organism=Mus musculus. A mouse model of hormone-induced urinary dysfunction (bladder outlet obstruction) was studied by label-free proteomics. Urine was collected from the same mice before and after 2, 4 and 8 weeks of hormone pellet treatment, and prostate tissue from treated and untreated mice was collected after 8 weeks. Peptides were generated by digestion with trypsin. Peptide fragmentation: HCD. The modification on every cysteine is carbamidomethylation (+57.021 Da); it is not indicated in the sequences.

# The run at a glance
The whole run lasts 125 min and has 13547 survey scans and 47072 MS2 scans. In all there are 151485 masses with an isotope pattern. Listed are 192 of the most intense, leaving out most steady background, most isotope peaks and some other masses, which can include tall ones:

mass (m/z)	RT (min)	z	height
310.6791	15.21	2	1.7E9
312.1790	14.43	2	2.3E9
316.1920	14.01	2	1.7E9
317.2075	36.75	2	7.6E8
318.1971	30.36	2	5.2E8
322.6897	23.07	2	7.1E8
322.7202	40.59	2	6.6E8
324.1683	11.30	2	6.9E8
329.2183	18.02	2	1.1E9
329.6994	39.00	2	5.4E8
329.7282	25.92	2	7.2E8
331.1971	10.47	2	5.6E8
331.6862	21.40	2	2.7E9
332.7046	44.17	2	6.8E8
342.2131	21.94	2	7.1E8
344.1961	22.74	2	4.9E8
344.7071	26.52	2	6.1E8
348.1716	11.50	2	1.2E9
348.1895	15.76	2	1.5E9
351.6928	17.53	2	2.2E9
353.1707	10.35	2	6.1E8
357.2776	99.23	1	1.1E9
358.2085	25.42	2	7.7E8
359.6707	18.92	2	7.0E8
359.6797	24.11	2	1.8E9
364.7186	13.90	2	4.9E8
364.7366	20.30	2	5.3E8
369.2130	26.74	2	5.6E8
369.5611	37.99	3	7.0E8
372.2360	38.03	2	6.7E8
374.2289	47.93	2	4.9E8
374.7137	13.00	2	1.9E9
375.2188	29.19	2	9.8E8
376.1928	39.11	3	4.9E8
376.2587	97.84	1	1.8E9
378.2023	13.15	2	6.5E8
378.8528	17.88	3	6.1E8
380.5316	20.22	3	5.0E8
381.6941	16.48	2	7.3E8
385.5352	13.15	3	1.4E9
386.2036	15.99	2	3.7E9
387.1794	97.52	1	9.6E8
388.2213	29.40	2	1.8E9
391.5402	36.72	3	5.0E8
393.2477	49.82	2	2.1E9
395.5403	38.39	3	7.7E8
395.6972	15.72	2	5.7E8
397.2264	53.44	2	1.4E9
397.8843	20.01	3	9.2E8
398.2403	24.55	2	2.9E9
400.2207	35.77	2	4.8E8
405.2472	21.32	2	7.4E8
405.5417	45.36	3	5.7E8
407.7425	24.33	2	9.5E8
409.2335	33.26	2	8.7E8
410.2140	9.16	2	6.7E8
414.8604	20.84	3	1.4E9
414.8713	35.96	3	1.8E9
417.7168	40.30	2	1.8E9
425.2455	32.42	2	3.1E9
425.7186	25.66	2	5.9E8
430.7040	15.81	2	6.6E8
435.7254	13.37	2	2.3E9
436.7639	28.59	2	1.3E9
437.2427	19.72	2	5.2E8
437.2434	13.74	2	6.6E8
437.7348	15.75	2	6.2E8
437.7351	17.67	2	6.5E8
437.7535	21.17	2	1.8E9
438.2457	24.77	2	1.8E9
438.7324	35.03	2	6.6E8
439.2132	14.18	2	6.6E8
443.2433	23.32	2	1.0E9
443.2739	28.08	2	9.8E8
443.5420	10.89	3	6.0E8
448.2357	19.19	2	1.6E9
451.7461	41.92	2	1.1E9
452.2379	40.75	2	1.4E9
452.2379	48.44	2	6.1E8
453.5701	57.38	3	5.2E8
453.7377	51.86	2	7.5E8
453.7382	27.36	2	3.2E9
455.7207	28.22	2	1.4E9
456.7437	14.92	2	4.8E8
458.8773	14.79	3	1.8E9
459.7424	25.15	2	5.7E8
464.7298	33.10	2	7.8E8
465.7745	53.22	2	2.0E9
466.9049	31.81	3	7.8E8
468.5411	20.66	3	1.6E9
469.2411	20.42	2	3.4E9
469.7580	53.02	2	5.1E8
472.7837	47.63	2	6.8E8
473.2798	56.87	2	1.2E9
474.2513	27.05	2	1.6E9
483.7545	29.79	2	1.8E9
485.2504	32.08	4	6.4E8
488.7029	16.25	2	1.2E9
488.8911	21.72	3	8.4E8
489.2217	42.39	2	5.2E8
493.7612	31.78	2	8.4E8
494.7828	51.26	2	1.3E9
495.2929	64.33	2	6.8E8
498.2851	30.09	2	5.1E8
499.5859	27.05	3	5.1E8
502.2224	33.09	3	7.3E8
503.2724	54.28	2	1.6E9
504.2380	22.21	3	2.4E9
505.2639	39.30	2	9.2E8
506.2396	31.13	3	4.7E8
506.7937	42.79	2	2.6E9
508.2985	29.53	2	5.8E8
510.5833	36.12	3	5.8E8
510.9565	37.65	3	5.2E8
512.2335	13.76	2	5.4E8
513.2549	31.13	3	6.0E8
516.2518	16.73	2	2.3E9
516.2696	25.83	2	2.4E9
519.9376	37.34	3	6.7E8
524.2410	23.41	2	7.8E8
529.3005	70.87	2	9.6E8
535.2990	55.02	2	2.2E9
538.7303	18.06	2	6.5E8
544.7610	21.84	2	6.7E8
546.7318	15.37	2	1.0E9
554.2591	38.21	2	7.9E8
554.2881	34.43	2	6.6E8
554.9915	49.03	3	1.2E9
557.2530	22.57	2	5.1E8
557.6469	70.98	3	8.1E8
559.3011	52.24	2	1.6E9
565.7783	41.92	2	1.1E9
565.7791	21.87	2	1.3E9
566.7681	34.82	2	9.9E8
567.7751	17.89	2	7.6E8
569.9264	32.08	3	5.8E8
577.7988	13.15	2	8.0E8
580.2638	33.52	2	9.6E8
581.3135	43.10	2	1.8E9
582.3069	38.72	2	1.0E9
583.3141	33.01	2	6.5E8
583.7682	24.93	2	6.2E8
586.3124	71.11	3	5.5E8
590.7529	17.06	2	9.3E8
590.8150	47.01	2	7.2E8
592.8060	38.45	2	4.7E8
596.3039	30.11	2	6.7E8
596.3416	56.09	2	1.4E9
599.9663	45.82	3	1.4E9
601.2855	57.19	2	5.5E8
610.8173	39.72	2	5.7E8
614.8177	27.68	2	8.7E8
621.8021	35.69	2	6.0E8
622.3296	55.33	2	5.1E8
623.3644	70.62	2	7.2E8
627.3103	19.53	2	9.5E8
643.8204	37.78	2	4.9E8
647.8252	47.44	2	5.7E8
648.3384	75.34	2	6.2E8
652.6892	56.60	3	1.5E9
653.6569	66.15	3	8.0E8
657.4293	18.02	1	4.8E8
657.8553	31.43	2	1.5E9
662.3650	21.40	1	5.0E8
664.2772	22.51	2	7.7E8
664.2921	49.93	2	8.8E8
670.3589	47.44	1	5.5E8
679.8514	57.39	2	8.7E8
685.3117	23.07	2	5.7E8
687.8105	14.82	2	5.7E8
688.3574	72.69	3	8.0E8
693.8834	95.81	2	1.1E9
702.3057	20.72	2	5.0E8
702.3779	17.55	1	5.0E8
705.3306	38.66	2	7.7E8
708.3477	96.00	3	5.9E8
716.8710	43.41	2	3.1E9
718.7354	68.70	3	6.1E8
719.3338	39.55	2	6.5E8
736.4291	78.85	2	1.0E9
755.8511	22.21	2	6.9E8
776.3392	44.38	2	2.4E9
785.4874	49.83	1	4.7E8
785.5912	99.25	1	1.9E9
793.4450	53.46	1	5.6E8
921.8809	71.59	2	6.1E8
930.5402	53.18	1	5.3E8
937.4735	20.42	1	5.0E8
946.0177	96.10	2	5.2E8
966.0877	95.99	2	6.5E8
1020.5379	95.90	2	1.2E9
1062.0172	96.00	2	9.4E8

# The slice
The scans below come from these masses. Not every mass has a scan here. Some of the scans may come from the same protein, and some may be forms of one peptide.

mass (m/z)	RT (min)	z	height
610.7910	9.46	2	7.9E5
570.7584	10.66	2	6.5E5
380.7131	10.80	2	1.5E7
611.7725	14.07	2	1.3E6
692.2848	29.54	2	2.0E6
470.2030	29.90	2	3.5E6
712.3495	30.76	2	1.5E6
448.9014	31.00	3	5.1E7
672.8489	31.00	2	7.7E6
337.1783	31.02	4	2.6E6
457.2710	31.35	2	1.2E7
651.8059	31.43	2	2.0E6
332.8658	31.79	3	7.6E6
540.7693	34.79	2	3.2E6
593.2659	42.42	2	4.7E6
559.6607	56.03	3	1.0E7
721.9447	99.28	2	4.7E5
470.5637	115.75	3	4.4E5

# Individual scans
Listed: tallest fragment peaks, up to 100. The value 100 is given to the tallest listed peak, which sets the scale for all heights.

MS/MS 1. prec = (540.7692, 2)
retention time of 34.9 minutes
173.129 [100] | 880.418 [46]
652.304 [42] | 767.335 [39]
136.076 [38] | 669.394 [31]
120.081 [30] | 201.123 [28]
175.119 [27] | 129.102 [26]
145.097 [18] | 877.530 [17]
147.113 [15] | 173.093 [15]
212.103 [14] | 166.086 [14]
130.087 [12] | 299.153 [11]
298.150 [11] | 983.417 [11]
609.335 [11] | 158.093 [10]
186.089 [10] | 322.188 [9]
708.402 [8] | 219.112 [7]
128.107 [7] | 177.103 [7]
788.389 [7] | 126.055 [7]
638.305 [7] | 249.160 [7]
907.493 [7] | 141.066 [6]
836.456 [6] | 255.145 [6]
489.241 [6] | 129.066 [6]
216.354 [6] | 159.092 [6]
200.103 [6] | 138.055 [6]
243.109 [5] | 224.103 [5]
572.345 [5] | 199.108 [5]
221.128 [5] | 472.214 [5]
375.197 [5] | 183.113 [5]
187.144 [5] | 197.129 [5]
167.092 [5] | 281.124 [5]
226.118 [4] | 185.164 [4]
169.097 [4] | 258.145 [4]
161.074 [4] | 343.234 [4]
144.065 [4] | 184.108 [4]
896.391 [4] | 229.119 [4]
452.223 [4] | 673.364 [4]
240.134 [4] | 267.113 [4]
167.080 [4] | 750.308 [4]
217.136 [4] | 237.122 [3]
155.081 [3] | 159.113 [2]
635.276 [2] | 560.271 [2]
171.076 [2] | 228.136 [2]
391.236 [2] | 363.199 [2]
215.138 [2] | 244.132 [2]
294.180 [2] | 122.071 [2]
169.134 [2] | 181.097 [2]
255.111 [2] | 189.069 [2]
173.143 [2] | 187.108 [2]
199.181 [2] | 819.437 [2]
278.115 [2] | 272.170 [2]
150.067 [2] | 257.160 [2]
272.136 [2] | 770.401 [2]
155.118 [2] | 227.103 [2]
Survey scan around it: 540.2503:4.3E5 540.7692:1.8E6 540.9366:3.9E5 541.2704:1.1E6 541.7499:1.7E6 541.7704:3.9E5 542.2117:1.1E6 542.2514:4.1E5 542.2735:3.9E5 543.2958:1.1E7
Annotation:
m/z 175.119: y1 +R
m/z 375.197: y3 +GE[Methyl]
m/z 489.241: y4 +N
m/z 652.304: y5 +Y
m/z 767.335: y6 +D
m/z 880.418: y7 +I
m/z 201.123: b2 +TV
m/z 158.093: y1-NH3
m/z 472.214: y4-NH3
m/z 635.276: y5-NH3
m/z 750.308: y6-NH3
m/z 183.113: b2-H2O
m/z 173.129: a2
m/z 136.076: Y immonium
Shortlist:
1. TVIDYNGE[Methyl]R (fairly confident)
Protein: Protein disulfide-isomerase (P4hb, P09103)

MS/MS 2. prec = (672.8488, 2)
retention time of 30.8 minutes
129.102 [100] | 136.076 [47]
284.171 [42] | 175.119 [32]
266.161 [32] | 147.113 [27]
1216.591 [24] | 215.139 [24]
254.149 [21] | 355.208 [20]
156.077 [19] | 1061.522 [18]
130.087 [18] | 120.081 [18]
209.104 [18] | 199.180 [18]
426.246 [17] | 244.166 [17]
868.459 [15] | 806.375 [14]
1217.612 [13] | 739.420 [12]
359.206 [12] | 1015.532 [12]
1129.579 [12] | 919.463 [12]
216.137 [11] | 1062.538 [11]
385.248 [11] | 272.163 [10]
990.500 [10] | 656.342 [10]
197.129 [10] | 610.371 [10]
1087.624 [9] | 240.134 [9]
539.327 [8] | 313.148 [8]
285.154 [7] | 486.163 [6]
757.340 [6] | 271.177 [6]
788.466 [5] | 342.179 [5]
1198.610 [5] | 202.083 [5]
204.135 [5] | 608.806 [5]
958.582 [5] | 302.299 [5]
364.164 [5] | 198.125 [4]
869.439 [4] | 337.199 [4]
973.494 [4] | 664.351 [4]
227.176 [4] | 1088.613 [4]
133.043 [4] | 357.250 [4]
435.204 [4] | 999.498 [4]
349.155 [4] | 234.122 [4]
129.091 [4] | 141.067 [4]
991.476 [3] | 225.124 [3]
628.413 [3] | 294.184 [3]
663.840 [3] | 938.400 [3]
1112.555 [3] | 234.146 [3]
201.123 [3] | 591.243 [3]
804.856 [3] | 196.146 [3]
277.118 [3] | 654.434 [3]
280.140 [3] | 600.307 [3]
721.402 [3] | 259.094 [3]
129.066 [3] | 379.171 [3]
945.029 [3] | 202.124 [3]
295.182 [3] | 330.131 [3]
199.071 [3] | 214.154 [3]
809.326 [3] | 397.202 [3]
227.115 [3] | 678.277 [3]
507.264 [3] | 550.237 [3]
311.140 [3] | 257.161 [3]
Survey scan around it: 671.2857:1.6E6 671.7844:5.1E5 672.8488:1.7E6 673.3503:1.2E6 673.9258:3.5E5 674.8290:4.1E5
Annotation:
m/z 147.113: y1 +K
m/z 284.171: y2 +H
m/z 355.208: y3 +A
m/z 426.246: y4 +A
m/z 539.327: y5 +L
m/z 610.371: y6 +A
m/z 739.420: y7 +E
m/z 868.459: y8 +E
m/z 1015.532: y9 +F
m/z 1129.579: y10 +N
m/z 1216.591: y11 +S
m/z 608.806: y11++
m/z 216.137: b2 +KS
m/z 806.375: b7
m/z 919.463: b8 +L
m/z 990.500: b9 +A
m/z 1061.522: b10 +A
m/z 1198.610: b11 +H
m/z 129.102: y1-H2O
m/z 130.087: y1-NH3
m/z 266.161: y2-H2O
m/z 337.199: y3-H2O
m/z 721.402: y7-H2O
m/z 1112.555: y10-NH3
m/z 198.125: b2-H2O
m/z 313.148: b3-NH3
m/z 663.840: p-H2O++
m/z 664.351: p-NH3++
m/z 330.131: internal EEA
m/z 349.155: internal SNF
m/z 120.081: F immonium
Shortlist:
1. KSNFEEALAAHK (confident)
Protein: Protein disulfide-isomerase (P4hb, P09103)

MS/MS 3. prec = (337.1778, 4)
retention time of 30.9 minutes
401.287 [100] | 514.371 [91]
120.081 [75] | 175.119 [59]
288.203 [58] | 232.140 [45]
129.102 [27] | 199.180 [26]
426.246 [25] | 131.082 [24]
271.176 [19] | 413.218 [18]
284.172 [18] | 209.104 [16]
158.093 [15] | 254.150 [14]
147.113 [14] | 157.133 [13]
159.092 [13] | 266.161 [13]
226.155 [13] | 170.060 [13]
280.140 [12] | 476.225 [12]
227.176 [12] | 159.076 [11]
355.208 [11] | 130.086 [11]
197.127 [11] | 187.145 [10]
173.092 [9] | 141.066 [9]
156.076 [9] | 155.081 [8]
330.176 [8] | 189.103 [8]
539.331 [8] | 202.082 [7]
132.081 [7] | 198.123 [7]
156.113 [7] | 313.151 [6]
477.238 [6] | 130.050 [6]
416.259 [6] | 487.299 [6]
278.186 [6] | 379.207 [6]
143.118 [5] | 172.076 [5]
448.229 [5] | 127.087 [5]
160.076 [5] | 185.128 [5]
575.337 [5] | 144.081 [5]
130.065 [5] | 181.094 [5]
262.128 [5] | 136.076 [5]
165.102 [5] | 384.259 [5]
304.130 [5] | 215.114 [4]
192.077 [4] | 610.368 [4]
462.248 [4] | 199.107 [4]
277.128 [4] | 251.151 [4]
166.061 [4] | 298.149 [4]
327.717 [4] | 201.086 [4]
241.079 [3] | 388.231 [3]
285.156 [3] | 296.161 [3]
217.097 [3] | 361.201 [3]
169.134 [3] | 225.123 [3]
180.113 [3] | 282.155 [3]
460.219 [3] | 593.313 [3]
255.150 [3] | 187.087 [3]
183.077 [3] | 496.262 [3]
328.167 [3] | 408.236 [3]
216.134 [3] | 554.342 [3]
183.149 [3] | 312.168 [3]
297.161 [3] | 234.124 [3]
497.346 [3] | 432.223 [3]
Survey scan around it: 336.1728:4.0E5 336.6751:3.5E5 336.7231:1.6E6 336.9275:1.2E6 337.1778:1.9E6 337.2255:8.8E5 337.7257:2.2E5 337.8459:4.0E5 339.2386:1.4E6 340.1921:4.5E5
Annotation:
m/z 147.113: y1 +K
m/z 284.172: y2 +H
m/z 355.208: y3 +A
m/z 426.246: y4 +A
m/z 539.331: y5 +L
m/z 610.368: y6 +A
m/z 216.134: b2 +KS
m/z 330.176: b3 +N
m/z 129.102: y1-H2O
m/z 130.086: y1-NH3
m/z 266.161: y2-H2O
m/z 408.236: y4-H2O
m/z 361.201: y7-H2O++
m/z 198.123: b2-H2O
m/z 199.107: b2-NH3
m/z 312.168: b3-H2O
m/z 313.151: b3-NH3
m/z 460.219: b4-NH3
m/z 120.081: F immonium
Shortlist:
1. KSNFEEALAAHK via the M+1 peak (confident)
Protein: Protein disulfide-isomerase (P4hb, P09103)

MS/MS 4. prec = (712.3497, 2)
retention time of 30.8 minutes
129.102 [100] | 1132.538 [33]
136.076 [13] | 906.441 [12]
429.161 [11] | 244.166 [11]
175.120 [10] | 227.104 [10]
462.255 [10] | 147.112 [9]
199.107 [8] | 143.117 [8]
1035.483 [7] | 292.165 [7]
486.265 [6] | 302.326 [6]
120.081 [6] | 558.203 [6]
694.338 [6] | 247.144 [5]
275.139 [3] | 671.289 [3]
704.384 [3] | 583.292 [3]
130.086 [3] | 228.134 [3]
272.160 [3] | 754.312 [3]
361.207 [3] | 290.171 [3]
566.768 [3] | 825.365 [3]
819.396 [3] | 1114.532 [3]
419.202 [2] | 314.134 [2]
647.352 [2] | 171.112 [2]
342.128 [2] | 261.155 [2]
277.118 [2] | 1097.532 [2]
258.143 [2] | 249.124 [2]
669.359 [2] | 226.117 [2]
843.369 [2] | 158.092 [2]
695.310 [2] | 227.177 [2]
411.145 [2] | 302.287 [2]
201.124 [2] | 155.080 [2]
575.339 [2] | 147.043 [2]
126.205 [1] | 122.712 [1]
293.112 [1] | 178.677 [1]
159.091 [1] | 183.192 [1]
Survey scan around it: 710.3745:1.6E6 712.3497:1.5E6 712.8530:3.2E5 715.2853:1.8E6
Annotation:
m/z 147.112: y1 +K
m/z 290.171: y2 +E[Methyl]
m/z 361.207: y3 +A
m/z 462.255: y4 +T
m/z 575.339: y5 +L
m/z 704.384: y6 +E
m/z 906.441: y8 +SD
m/z 1035.483: y9 +E
m/z 1132.538: y10 +P
m/z 566.768: y10++
m/z 292.165: b2 +YK
m/z 129.102: y1-H2O
m/z 130.086: y1-NH3
m/z 272.160: y2-H2O
m/z 1114.532: y10-H2O
m/z 275.139: b2-NH3
m/z 314.134: internal PES
m/z 429.161: internal PESD
m/z 558.203: internal PESDE
m/z 671.289: internal PESDEL
m/z 136.076: Y immonium
Shortlist:
1. YKPESDELTAE[Methyl]K (fairly confident)
Protein: Protein disulfide-isomerase (P4hb, P09103)

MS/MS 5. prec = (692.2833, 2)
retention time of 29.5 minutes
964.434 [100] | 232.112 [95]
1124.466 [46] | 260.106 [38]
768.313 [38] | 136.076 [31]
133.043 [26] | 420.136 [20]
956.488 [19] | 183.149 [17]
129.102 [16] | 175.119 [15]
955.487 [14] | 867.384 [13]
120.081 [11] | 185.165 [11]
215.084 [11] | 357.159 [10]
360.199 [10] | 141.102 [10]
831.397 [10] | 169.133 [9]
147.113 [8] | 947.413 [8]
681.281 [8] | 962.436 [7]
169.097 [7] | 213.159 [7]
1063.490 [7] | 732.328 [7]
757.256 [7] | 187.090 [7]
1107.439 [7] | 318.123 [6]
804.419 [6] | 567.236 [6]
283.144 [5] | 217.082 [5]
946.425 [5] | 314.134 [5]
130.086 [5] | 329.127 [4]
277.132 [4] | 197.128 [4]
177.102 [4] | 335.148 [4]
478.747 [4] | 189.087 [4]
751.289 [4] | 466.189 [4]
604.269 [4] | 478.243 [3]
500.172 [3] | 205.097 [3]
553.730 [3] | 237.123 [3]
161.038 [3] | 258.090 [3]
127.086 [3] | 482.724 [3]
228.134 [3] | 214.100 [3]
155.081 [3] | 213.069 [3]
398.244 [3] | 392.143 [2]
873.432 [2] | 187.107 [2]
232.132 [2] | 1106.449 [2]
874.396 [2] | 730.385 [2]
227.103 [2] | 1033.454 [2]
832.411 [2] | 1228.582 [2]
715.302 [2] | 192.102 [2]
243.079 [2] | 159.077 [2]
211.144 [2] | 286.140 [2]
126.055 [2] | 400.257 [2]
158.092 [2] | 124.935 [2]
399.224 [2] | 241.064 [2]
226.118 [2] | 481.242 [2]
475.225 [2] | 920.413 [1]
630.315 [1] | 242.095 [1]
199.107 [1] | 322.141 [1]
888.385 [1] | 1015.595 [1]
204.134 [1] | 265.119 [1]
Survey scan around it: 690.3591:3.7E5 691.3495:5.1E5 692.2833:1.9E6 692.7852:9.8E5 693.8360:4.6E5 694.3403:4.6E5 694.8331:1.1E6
Annotation:
m/z 175.119: y1 +R
m/z 335.148: y2 +C
m/z 466.189: y3 +M
m/z 567.236: y4 +T
m/z 681.281: y5 +N
m/z 768.313: y6 +S
m/z 867.384: y7 +V
m/z 964.434: y8 +P
m/z 482.724: y8++
m/z 1124.466: y9 +C
m/z 260.106: b2 +CV
m/z 420.136: b3 +C
m/z 158.092: y1-NH3
m/z 318.123: y2-NH3
m/z 751.289: y6-NH3
m/z 946.425: y8-H2O
m/z 947.413: y8-NH3
m/z 1106.449: y9-H2O
m/z 1107.439: y9-NH3
m/z 553.730: y9-H2O++
m/z 242.095: b2-H2O
m/z 133.043: a1
m/z 232.112: a2
m/z 392.143: a3
m/z 169.097: internal VS-H2O
m/z 169.133: internal PV-CO
m/z 187.107: internal VS
m/z 197.128: internal PV
m/z 258.090: internal CP
m/z 357.159: internal VCP
Shortlist:
1. CVCPVSNTMCR (confident)
Protein: EGF-containing fibulin-like extracellular matrix protein 1 (Efemp1, Q8BPB5)

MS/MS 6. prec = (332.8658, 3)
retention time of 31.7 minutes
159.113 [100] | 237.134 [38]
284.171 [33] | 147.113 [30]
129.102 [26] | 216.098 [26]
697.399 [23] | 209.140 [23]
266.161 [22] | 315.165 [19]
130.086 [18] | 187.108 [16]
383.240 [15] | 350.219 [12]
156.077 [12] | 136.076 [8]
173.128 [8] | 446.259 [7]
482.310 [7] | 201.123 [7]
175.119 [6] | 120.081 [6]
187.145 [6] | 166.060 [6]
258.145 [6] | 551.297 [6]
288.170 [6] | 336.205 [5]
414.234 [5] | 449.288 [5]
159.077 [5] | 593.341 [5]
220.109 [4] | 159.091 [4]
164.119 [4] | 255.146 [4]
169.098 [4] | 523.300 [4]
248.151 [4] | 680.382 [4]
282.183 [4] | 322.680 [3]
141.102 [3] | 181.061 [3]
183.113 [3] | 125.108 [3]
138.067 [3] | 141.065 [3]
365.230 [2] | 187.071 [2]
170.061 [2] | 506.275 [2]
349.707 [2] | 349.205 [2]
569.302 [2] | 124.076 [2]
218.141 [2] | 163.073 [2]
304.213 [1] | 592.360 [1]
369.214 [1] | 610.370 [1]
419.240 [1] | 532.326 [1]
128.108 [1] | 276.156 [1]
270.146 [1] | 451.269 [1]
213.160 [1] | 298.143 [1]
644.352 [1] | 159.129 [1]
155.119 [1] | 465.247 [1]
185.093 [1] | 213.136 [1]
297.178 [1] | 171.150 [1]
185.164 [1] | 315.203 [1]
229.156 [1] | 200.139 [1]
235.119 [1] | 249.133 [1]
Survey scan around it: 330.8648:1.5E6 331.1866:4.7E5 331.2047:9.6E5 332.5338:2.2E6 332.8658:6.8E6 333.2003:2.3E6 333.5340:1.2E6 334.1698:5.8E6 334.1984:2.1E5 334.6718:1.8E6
Annotation:
m/z 147.113: y1 +K
m/z 284.171: y2 +H
m/z 383.240: y3 +V
m/z 482.310: y4 +V
m/z 610.370: y5 +Q
m/z 697.399: y6 +S
m/z 349.205: y6++
m/z 201.123: b2 +LS
m/z 129.102: y1-H2O
m/z 130.086: y1-NH3
m/z 266.161: y2-H2O
m/z 365.230: y3-H2O
m/z 593.341: y5-NH3
m/z 183.113: b2-H2O
m/z 282.183: b3-H2O
m/z 369.214: b4-H2O
m/z 173.128: a2
m/z 315.165: internal VSQ
m/z 336.205: internal VVH
m/z 414.234: internal VSQV
Shortlist:
1. LSVSQVVHK (confident)
Protein: Serine (or cysteine) peptidase inhibitor, clade A, member 3K (Serpina3k, A0A0R4J0I1) (or a close relative)

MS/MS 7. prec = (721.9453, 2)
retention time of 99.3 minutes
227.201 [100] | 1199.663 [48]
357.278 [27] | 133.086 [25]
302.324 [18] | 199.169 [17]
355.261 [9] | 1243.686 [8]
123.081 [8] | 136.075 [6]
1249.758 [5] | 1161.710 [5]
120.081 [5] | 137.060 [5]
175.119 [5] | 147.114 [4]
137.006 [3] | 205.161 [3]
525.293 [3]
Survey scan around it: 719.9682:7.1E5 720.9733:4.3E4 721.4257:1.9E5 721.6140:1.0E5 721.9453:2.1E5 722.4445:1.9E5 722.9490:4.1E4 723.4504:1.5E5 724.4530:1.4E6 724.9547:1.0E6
Annotation: none
Shortlist: unidentified

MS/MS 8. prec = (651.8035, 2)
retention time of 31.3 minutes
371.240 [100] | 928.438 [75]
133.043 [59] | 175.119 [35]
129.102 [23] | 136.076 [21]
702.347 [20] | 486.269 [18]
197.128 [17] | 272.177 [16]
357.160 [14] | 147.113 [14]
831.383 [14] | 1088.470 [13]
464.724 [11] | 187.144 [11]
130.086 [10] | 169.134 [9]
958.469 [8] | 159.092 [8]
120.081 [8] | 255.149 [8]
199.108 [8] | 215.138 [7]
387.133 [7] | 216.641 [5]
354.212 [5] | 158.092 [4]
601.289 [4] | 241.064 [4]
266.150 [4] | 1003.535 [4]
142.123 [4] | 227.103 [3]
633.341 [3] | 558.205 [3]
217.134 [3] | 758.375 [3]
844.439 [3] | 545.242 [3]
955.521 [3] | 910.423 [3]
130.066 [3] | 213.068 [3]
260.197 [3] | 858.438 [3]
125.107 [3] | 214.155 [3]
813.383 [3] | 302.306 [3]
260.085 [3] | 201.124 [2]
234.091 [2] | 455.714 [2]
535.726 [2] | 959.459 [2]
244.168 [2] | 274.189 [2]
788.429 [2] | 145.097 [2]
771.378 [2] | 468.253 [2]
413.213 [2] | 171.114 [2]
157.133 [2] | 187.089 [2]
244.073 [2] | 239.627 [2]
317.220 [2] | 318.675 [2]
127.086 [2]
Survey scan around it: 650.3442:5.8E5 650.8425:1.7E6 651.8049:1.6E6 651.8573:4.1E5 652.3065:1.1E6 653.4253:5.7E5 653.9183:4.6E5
Annotation:
m/z 175.119: y1 +R
m/z 274.189: y2 +V
m/z 371.240: y3 +P
m/z 486.269: y4 +D
m/z 601.289: y5 +D
m/z 702.347: y6 +T
m/z 831.383: y7 +E
m/z 928.438: y8 +P
m/z 464.724: y8++
m/z 1088.470: y9 +C
m/z 215.138: b2 +LT
m/z 158.092: y1-NH3
m/z 354.212: y3-NH3
m/z 468.253: y4-H2O
m/z 813.383: y7-H2O
m/z 910.423: y8-H2O
m/z 455.714: y8-H2O++
m/z 535.726: y9-H2O++
m/z 197.128: b2-H2O
m/z 357.160: b3-H2O
m/z 187.144: a2
m/z 199.108: internal PE-CO
m/z 227.103: internal PE
m/z 387.133: internal CPE
m/z 558.205: internal PETDD
m/z 133.043: C(cam) immonium
Shortlist:
1. LTCPETDDPVR (confident)
Protein: Serine peptidase inhibitor, Kazal type 5 (Spink5, Q148R4)

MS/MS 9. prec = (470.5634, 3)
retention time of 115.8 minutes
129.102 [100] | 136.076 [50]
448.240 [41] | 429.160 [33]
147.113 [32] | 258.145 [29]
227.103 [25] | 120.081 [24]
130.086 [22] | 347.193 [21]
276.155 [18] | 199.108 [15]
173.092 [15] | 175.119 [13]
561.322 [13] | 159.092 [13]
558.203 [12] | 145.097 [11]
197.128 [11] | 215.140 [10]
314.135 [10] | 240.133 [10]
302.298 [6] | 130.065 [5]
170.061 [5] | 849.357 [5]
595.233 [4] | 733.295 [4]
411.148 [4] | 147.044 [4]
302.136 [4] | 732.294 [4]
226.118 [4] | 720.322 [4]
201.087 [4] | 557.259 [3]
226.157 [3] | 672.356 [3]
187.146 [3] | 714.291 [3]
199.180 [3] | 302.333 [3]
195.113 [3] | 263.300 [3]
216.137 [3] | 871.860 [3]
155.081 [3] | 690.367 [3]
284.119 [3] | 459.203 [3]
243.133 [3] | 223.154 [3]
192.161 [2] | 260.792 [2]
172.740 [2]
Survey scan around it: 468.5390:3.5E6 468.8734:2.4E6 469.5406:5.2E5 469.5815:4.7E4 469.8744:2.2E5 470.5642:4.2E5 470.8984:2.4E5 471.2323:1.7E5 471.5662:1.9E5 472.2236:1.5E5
Relative to scan 4, this peptide measures about 14.02 Da lighter. Shared peaks include scan 4's y1. Moved by the same mass: that scan's y2 to 276.155, y3 to 347.193, y4 to 448.240, y5 to 561.322, y6 to 690.367.
Annotation:
m/z 147.113: y1 +K
m/z 276.155: y2 +E
m/z 347.193: y3 +A
m/z 448.240: y4 +T
m/z 561.322: y5 +L
m/z 690.367: y6 +E
m/z 195.113: b3++ +YKP
m/z 720.322: b6 +ESD
m/z 849.357: b7 +E
m/z 129.102: y1-H2O
m/z 130.086: y1-NH3
m/z 258.145: y2-H2O
m/z 672.356: y6-H2O
m/z 302.136: internal TAE
m/z 314.135: internal PES
m/z 429.160: internal PESD
m/z 558.203: internal PESDE
m/z 136.076: Y immonium
Shortlist:
1. YKPESDELTAEK (confident)
Protein: Protein disulfide-isomerase (P4hb, P09103)

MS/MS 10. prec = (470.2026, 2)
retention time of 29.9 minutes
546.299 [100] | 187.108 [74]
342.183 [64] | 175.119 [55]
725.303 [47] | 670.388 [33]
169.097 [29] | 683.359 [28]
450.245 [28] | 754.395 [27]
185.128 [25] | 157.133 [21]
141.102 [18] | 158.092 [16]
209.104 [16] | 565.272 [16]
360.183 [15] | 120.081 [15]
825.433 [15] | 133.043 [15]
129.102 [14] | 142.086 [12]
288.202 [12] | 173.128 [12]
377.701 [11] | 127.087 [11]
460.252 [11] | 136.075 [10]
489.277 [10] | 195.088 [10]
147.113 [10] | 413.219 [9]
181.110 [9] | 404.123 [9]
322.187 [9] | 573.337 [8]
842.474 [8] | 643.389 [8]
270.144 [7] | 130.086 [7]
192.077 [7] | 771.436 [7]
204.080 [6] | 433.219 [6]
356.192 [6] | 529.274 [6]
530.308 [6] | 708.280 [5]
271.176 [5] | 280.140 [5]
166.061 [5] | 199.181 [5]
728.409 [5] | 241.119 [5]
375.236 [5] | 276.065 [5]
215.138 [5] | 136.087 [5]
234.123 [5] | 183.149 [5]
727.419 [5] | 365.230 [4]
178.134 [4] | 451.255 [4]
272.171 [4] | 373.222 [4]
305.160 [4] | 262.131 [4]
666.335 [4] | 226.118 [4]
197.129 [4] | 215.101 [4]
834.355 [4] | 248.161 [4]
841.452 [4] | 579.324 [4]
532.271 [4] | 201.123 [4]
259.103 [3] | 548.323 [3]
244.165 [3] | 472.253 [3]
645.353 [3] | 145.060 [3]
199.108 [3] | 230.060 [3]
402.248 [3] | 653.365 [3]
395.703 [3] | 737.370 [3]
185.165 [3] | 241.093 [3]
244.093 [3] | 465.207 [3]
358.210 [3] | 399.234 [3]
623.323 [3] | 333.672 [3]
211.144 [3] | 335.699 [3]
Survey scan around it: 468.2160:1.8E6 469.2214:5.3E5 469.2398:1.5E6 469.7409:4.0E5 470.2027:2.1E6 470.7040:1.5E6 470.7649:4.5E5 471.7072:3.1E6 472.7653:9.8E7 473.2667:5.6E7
Annotation:
m/z 175.119: y1 +R
m/z 322.187: y2 +F
m/z 450.245: y3 +Q
m/z 565.272: y4 +D
m/z 725.303: y5 +C
m/z 215.101: b2 +DV
m/z 158.092: y1-NH3
m/z 305.160: y2-NH3
m/z 433.219: y3-NH3
m/z 708.280: y5-NH3
m/z 187.108: a2
m/z 404.123: internal CDQ
m/z 120.081: F immonium
m/z 133.043: C(cam) immonium
Shortlist:
1. DVCDQFR (confident)
Protein: Serine peptidase inhibitor, Kazal type 5 (Spink5, Q148R4)

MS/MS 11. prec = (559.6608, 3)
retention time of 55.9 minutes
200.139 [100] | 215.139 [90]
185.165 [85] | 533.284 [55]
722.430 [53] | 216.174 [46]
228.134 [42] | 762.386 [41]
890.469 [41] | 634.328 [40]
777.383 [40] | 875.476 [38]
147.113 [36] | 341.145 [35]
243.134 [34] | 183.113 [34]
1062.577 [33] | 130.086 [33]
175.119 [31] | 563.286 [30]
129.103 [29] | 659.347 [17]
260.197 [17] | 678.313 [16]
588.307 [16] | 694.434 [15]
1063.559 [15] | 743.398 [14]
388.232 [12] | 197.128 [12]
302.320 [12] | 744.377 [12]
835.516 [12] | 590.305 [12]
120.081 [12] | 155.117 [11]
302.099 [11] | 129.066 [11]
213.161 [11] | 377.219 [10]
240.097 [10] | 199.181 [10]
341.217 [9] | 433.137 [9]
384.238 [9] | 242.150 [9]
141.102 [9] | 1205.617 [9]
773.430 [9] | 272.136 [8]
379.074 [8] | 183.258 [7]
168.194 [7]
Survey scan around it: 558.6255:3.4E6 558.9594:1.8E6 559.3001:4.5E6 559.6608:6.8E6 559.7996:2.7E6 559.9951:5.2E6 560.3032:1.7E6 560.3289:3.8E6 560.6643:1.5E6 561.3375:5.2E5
Annotation: none
Shortlist: not identified

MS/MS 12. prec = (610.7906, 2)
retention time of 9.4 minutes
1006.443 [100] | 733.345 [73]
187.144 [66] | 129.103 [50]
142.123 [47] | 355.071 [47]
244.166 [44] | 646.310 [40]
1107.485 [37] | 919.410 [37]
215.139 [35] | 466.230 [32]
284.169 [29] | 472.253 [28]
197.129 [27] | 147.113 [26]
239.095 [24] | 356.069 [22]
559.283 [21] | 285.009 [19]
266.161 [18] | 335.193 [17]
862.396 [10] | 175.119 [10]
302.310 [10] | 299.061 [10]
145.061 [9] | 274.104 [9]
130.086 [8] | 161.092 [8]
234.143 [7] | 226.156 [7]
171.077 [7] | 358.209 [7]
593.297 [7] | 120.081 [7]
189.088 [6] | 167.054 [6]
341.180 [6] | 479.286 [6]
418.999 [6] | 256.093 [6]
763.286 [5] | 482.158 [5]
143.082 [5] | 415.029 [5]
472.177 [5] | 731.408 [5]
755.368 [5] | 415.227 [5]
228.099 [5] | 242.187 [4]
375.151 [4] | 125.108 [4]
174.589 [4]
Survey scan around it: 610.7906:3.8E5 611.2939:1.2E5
Annotation:
m/z 147.113: y1 +K
m/z 244.166: y2 +P
m/z 358.209: y3 +N
m/z 415.227: y4 +G
m/z 472.253: y5 +G
m/z 559.283: y6 +S
m/z 646.310: y7 +S
m/z 733.345: y8 +S
m/z 862.396: y9 +E
m/z 919.410: y10 +G
m/z 1006.443: y11 +S
m/z 1107.485: y12 +T
m/z 215.139: b2 +IT
m/z 129.103: y1-H2O
m/z 130.086: y1-NH3
m/z 226.156: y2-H2O
m/z 197.129: b2-H2O
m/z 341.180: b4-H2O
m/z 187.144: a2
m/z 145.061: internal SG
m/z 161.092: internal TS-CO
m/z 171.077: internal TS-H2O
m/z 189.088: internal TS
m/z 256.093: internal SGE-H2O
m/z 274.104: internal SGE
m/z 375.151: internal TSGE
Shortlist:
1. ITSGESSSGGNPK (confident)
Protein: Serine peptidase inhibitor, Kazal type 5 (Spink5, Q148R4)

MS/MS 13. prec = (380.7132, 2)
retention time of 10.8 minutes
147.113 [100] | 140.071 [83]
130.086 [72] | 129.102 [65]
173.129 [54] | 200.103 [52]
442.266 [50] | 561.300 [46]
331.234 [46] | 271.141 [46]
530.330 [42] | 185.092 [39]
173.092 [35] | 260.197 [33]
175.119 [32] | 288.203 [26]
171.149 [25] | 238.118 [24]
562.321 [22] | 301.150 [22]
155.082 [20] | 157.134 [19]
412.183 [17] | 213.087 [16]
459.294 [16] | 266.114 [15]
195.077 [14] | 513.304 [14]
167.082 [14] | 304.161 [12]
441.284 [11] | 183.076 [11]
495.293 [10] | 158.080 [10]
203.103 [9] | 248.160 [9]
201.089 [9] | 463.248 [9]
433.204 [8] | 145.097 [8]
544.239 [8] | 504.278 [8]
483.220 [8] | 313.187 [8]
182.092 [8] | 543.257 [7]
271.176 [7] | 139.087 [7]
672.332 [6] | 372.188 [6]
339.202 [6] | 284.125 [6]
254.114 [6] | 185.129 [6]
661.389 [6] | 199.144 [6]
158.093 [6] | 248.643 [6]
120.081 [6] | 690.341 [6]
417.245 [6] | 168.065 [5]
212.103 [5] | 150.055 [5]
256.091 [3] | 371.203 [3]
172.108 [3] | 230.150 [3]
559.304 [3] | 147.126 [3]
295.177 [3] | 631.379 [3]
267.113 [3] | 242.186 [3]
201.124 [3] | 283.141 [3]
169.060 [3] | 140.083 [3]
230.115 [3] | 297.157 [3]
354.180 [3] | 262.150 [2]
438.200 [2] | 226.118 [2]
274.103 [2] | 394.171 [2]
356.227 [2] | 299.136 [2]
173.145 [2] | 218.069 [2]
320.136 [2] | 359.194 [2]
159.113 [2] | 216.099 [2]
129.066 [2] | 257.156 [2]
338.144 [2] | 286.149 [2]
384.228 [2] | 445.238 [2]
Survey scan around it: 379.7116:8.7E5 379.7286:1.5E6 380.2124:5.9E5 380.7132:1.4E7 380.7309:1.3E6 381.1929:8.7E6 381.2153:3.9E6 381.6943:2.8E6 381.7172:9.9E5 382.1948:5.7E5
Annotation:
m/z 147.113: y1 +K
m/z 260.197: y2 +L
m/z 331.234: y3 +A
m/z 459.294: y4 +Q
m/z 230.150: y4++
m/z 530.330: y5 +A
m/z 631.379: y6 +T
m/z 129.102: y1-H2O
m/z 130.086: y1-NH3
m/z 242.186: y2-H2O
m/z 441.284: y4-H2O
m/z 442.266: y4-NH3
m/z 513.304: y5-NH3
m/z 257.156: y5-NH3++
m/z 213.087: b2-H2O
m/z 284.125: b3-H2O
m/z 412.183: b4-H2O
m/z 483.220: b5-H2O
m/z 203.103: a2
m/z 271.141: internal AQA
m/z 283.141: internal TAQ-H2O
m/z 301.150: internal TAQ
m/z 313.187: internal QAL
m/z 372.188: internal TAQA
Shortlist:
1. ETAQALK (leaning)
2. ETAQAIK (doubtful)
The I/L forms fit the peaks equally well.
Protein: Talin-2 (Tln2, Q71LX4) (or a close relative)

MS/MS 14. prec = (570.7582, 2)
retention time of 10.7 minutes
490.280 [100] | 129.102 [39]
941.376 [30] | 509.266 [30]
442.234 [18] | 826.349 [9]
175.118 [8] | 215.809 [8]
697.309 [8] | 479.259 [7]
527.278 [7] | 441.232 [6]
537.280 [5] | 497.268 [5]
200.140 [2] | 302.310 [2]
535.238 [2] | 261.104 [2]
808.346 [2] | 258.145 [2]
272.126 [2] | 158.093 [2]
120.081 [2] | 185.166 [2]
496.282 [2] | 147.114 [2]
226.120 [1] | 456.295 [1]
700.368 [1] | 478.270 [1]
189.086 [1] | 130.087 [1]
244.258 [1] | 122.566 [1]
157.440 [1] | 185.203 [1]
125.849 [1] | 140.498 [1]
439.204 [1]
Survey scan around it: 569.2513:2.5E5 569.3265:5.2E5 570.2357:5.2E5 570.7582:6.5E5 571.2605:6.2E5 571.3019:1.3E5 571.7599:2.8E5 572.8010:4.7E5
Annotation:
m/z 175.118: y1 +R
m/z 537.280: y4 +AQY
m/z 697.309: y5 +C
m/z 826.349: y6 +E
m/z 941.376: y7 +D
m/z 535.238: y8++ +K
m/z 200.140: b2 +AK
m/z 158.093: y1-NH3
m/z 808.346: y6-H2O
Shortlist:
1. AKDECAQYR (confident)
Protein: Serine peptidase inhibitor, Kazal type 5 (Spink5, Q148R4)

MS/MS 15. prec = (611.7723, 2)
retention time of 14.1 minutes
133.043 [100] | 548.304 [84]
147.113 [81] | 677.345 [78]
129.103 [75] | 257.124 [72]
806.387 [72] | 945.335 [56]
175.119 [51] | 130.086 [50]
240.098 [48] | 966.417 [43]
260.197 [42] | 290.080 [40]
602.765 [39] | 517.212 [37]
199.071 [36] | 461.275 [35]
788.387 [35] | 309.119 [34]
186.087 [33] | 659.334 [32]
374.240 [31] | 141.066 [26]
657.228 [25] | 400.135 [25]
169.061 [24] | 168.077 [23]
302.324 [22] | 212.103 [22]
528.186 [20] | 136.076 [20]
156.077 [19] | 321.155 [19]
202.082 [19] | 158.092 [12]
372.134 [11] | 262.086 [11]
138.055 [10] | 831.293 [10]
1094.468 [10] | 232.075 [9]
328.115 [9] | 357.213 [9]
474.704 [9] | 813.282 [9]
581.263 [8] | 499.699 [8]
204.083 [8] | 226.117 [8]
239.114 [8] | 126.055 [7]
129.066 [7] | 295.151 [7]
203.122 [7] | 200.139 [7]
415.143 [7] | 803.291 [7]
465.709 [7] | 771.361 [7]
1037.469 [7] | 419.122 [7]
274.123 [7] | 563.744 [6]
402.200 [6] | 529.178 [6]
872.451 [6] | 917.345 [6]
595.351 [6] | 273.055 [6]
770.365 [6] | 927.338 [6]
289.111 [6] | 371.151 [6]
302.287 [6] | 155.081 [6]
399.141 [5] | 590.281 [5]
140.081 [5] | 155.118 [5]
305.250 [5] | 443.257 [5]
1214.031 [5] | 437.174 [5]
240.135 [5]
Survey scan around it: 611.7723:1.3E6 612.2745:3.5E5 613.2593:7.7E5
Annotation:
m/z 147.113: y1 +K
m/z 260.197: y2 +L
m/z 374.240: y3 +N
m/z 461.275: y4 +S
m/z 548.304: y5 +S
m/z 677.345: y6 +E
m/z 806.387: y7 +E
m/z 966.417: y8 +C
m/z 1094.468: y10 +GA
m/z 186.087: b2 +QG
m/z 257.124: b3 +A
m/z 129.103: y1-H2O
m/z 130.086: y1-NH3
m/z 357.213: y3-NH3
m/z 443.257: y4-H2O
m/z 659.334: y6-H2O
m/z 474.704: y8-H2O++
m/z 168.077: b2-H2O
m/z 169.061: b2-NH3
m/z 239.114: b3-H2O
m/z 240.098: b3-NH3
m/z 399.141: b4-H2O
m/z 528.186: b5-H2O
m/z 657.228: b6-H2O
m/z 831.293: b8-H2O
m/z 945.335: b9-H2O
m/z 158.092: a2
m/z 602.765: p-H2O++
m/z 129.066: internal GA
m/z 202.082: internal SN
m/z 232.075: internal AC
m/z 262.086: internal CE-CO
m/z 290.080: internal CE
m/z 402.200: internal SSNL
m/z 419.122: internal CEE
m/z 133.043: C(cam) immonium
Shortlist:
1. QGACEESSNLK (confident)
Protein: Serine peptidase inhibitor, Kazal type 5 (Spink5, Q148R4)

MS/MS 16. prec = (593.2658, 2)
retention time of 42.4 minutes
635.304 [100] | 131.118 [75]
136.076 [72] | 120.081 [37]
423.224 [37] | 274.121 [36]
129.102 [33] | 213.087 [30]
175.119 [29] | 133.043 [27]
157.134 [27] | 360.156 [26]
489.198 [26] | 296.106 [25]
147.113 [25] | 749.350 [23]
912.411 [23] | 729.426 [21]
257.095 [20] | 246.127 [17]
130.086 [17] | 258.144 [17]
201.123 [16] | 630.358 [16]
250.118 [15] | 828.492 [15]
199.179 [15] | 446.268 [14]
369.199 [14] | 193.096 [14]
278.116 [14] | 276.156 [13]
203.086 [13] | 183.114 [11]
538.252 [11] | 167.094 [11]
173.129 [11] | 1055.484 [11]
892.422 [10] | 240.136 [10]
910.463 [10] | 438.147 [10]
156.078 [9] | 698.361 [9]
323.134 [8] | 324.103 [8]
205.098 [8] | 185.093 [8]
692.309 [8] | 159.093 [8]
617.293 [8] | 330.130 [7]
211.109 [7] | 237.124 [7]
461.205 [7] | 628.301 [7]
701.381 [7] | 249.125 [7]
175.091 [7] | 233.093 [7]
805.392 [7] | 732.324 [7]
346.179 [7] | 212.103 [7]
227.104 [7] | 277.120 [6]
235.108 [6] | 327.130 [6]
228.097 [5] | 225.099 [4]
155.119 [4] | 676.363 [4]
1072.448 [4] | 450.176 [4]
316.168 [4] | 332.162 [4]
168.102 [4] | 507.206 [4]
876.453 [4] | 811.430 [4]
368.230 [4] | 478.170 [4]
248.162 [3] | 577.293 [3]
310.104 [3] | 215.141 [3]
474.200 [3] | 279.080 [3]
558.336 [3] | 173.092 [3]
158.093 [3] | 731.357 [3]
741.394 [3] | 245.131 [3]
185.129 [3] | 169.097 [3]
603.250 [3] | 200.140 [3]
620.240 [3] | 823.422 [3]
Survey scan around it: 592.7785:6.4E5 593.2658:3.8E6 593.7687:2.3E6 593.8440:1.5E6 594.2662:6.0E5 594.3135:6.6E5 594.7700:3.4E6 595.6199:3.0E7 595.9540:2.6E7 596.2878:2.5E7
Annotation:
m/z 147.113: y1 +K
m/z 276.156: y2 +E
m/z 423.224: y3 +F
m/z 538.252: y4 +D
m/z 635.304: y5 +P
m/z 749.350: y6 +N
m/z 912.411: y7 +Y
m/z 1072.448: y8 +C
m/z 274.121: b2 +LC
m/z 129.102: y1-H2O
m/z 130.086: y1-NH3
m/z 258.144: y2-H2O
m/z 617.293: y5-H2O
m/z 732.324: y6-NH3
m/z 246.127: a2
m/z 327.130: internal NPD
m/z 360.156: internal PDF
m/z 438.147: internal CYN
m/z 474.200: internal NPDF
m/z 489.198: internal PDFE
m/z 120.081: F immonium
m/z 133.043: C(cam) immonium
m/z 136.076: Y immonium
Shortlist:
1. LCYNPDFEK (confident)
Protein: Glutathione S-transferase Mu 1 (Gstm1, P10649)

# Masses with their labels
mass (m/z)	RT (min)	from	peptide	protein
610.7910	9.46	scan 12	ITSGESSSGGNPK	Spink5
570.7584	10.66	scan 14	AKDECAQYR	Spink5
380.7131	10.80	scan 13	ETAQALK (I or L uncertain)	Tln2 (or a close relative)
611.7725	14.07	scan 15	QGACEESSNLK	Spink5
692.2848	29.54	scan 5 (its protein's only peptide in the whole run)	CVCPVSNTMCR	Efemp1 (rests on one peptide)
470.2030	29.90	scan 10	DVCDQFR	Spink5
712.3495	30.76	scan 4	YKPESDELTAE[Methyl]K	P4hb
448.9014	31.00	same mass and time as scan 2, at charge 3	KSNFEEALAAHK	P4hb
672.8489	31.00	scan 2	KSNFEEALAAHK	P4hb
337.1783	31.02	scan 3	KSNFEEALAAHK via the M+1 peak	P4hb
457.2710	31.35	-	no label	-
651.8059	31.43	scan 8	LTCPETDDPVR	Spink5
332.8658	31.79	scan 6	LSVSQVVHK	Serpina3k (or a close relative)
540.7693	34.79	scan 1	TVIDYNGE[Methyl]R	P4hb
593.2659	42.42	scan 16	LCYNPDFEK	Gstm1
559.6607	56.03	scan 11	no label	-
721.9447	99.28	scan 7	no label	-
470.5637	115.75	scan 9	YKPESDELTAEK	P4hb

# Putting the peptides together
- Scans 1, 2, 3, 4 and 9: 3 peptides of Protein disulfide-isomerase (P4hb, P09103). These scans cover residues 33-44, 329-340 and 455-463 of its 509 residues.
- Scans 8, 10, 12, 14 and 15: 5 peptides of Serine peptidase inhibitor, Kazal type 5 (Spink5, Q148R4). These scans cover residues 617-638, 699-705, 878-888 and 993-1003 of its 1017 residues.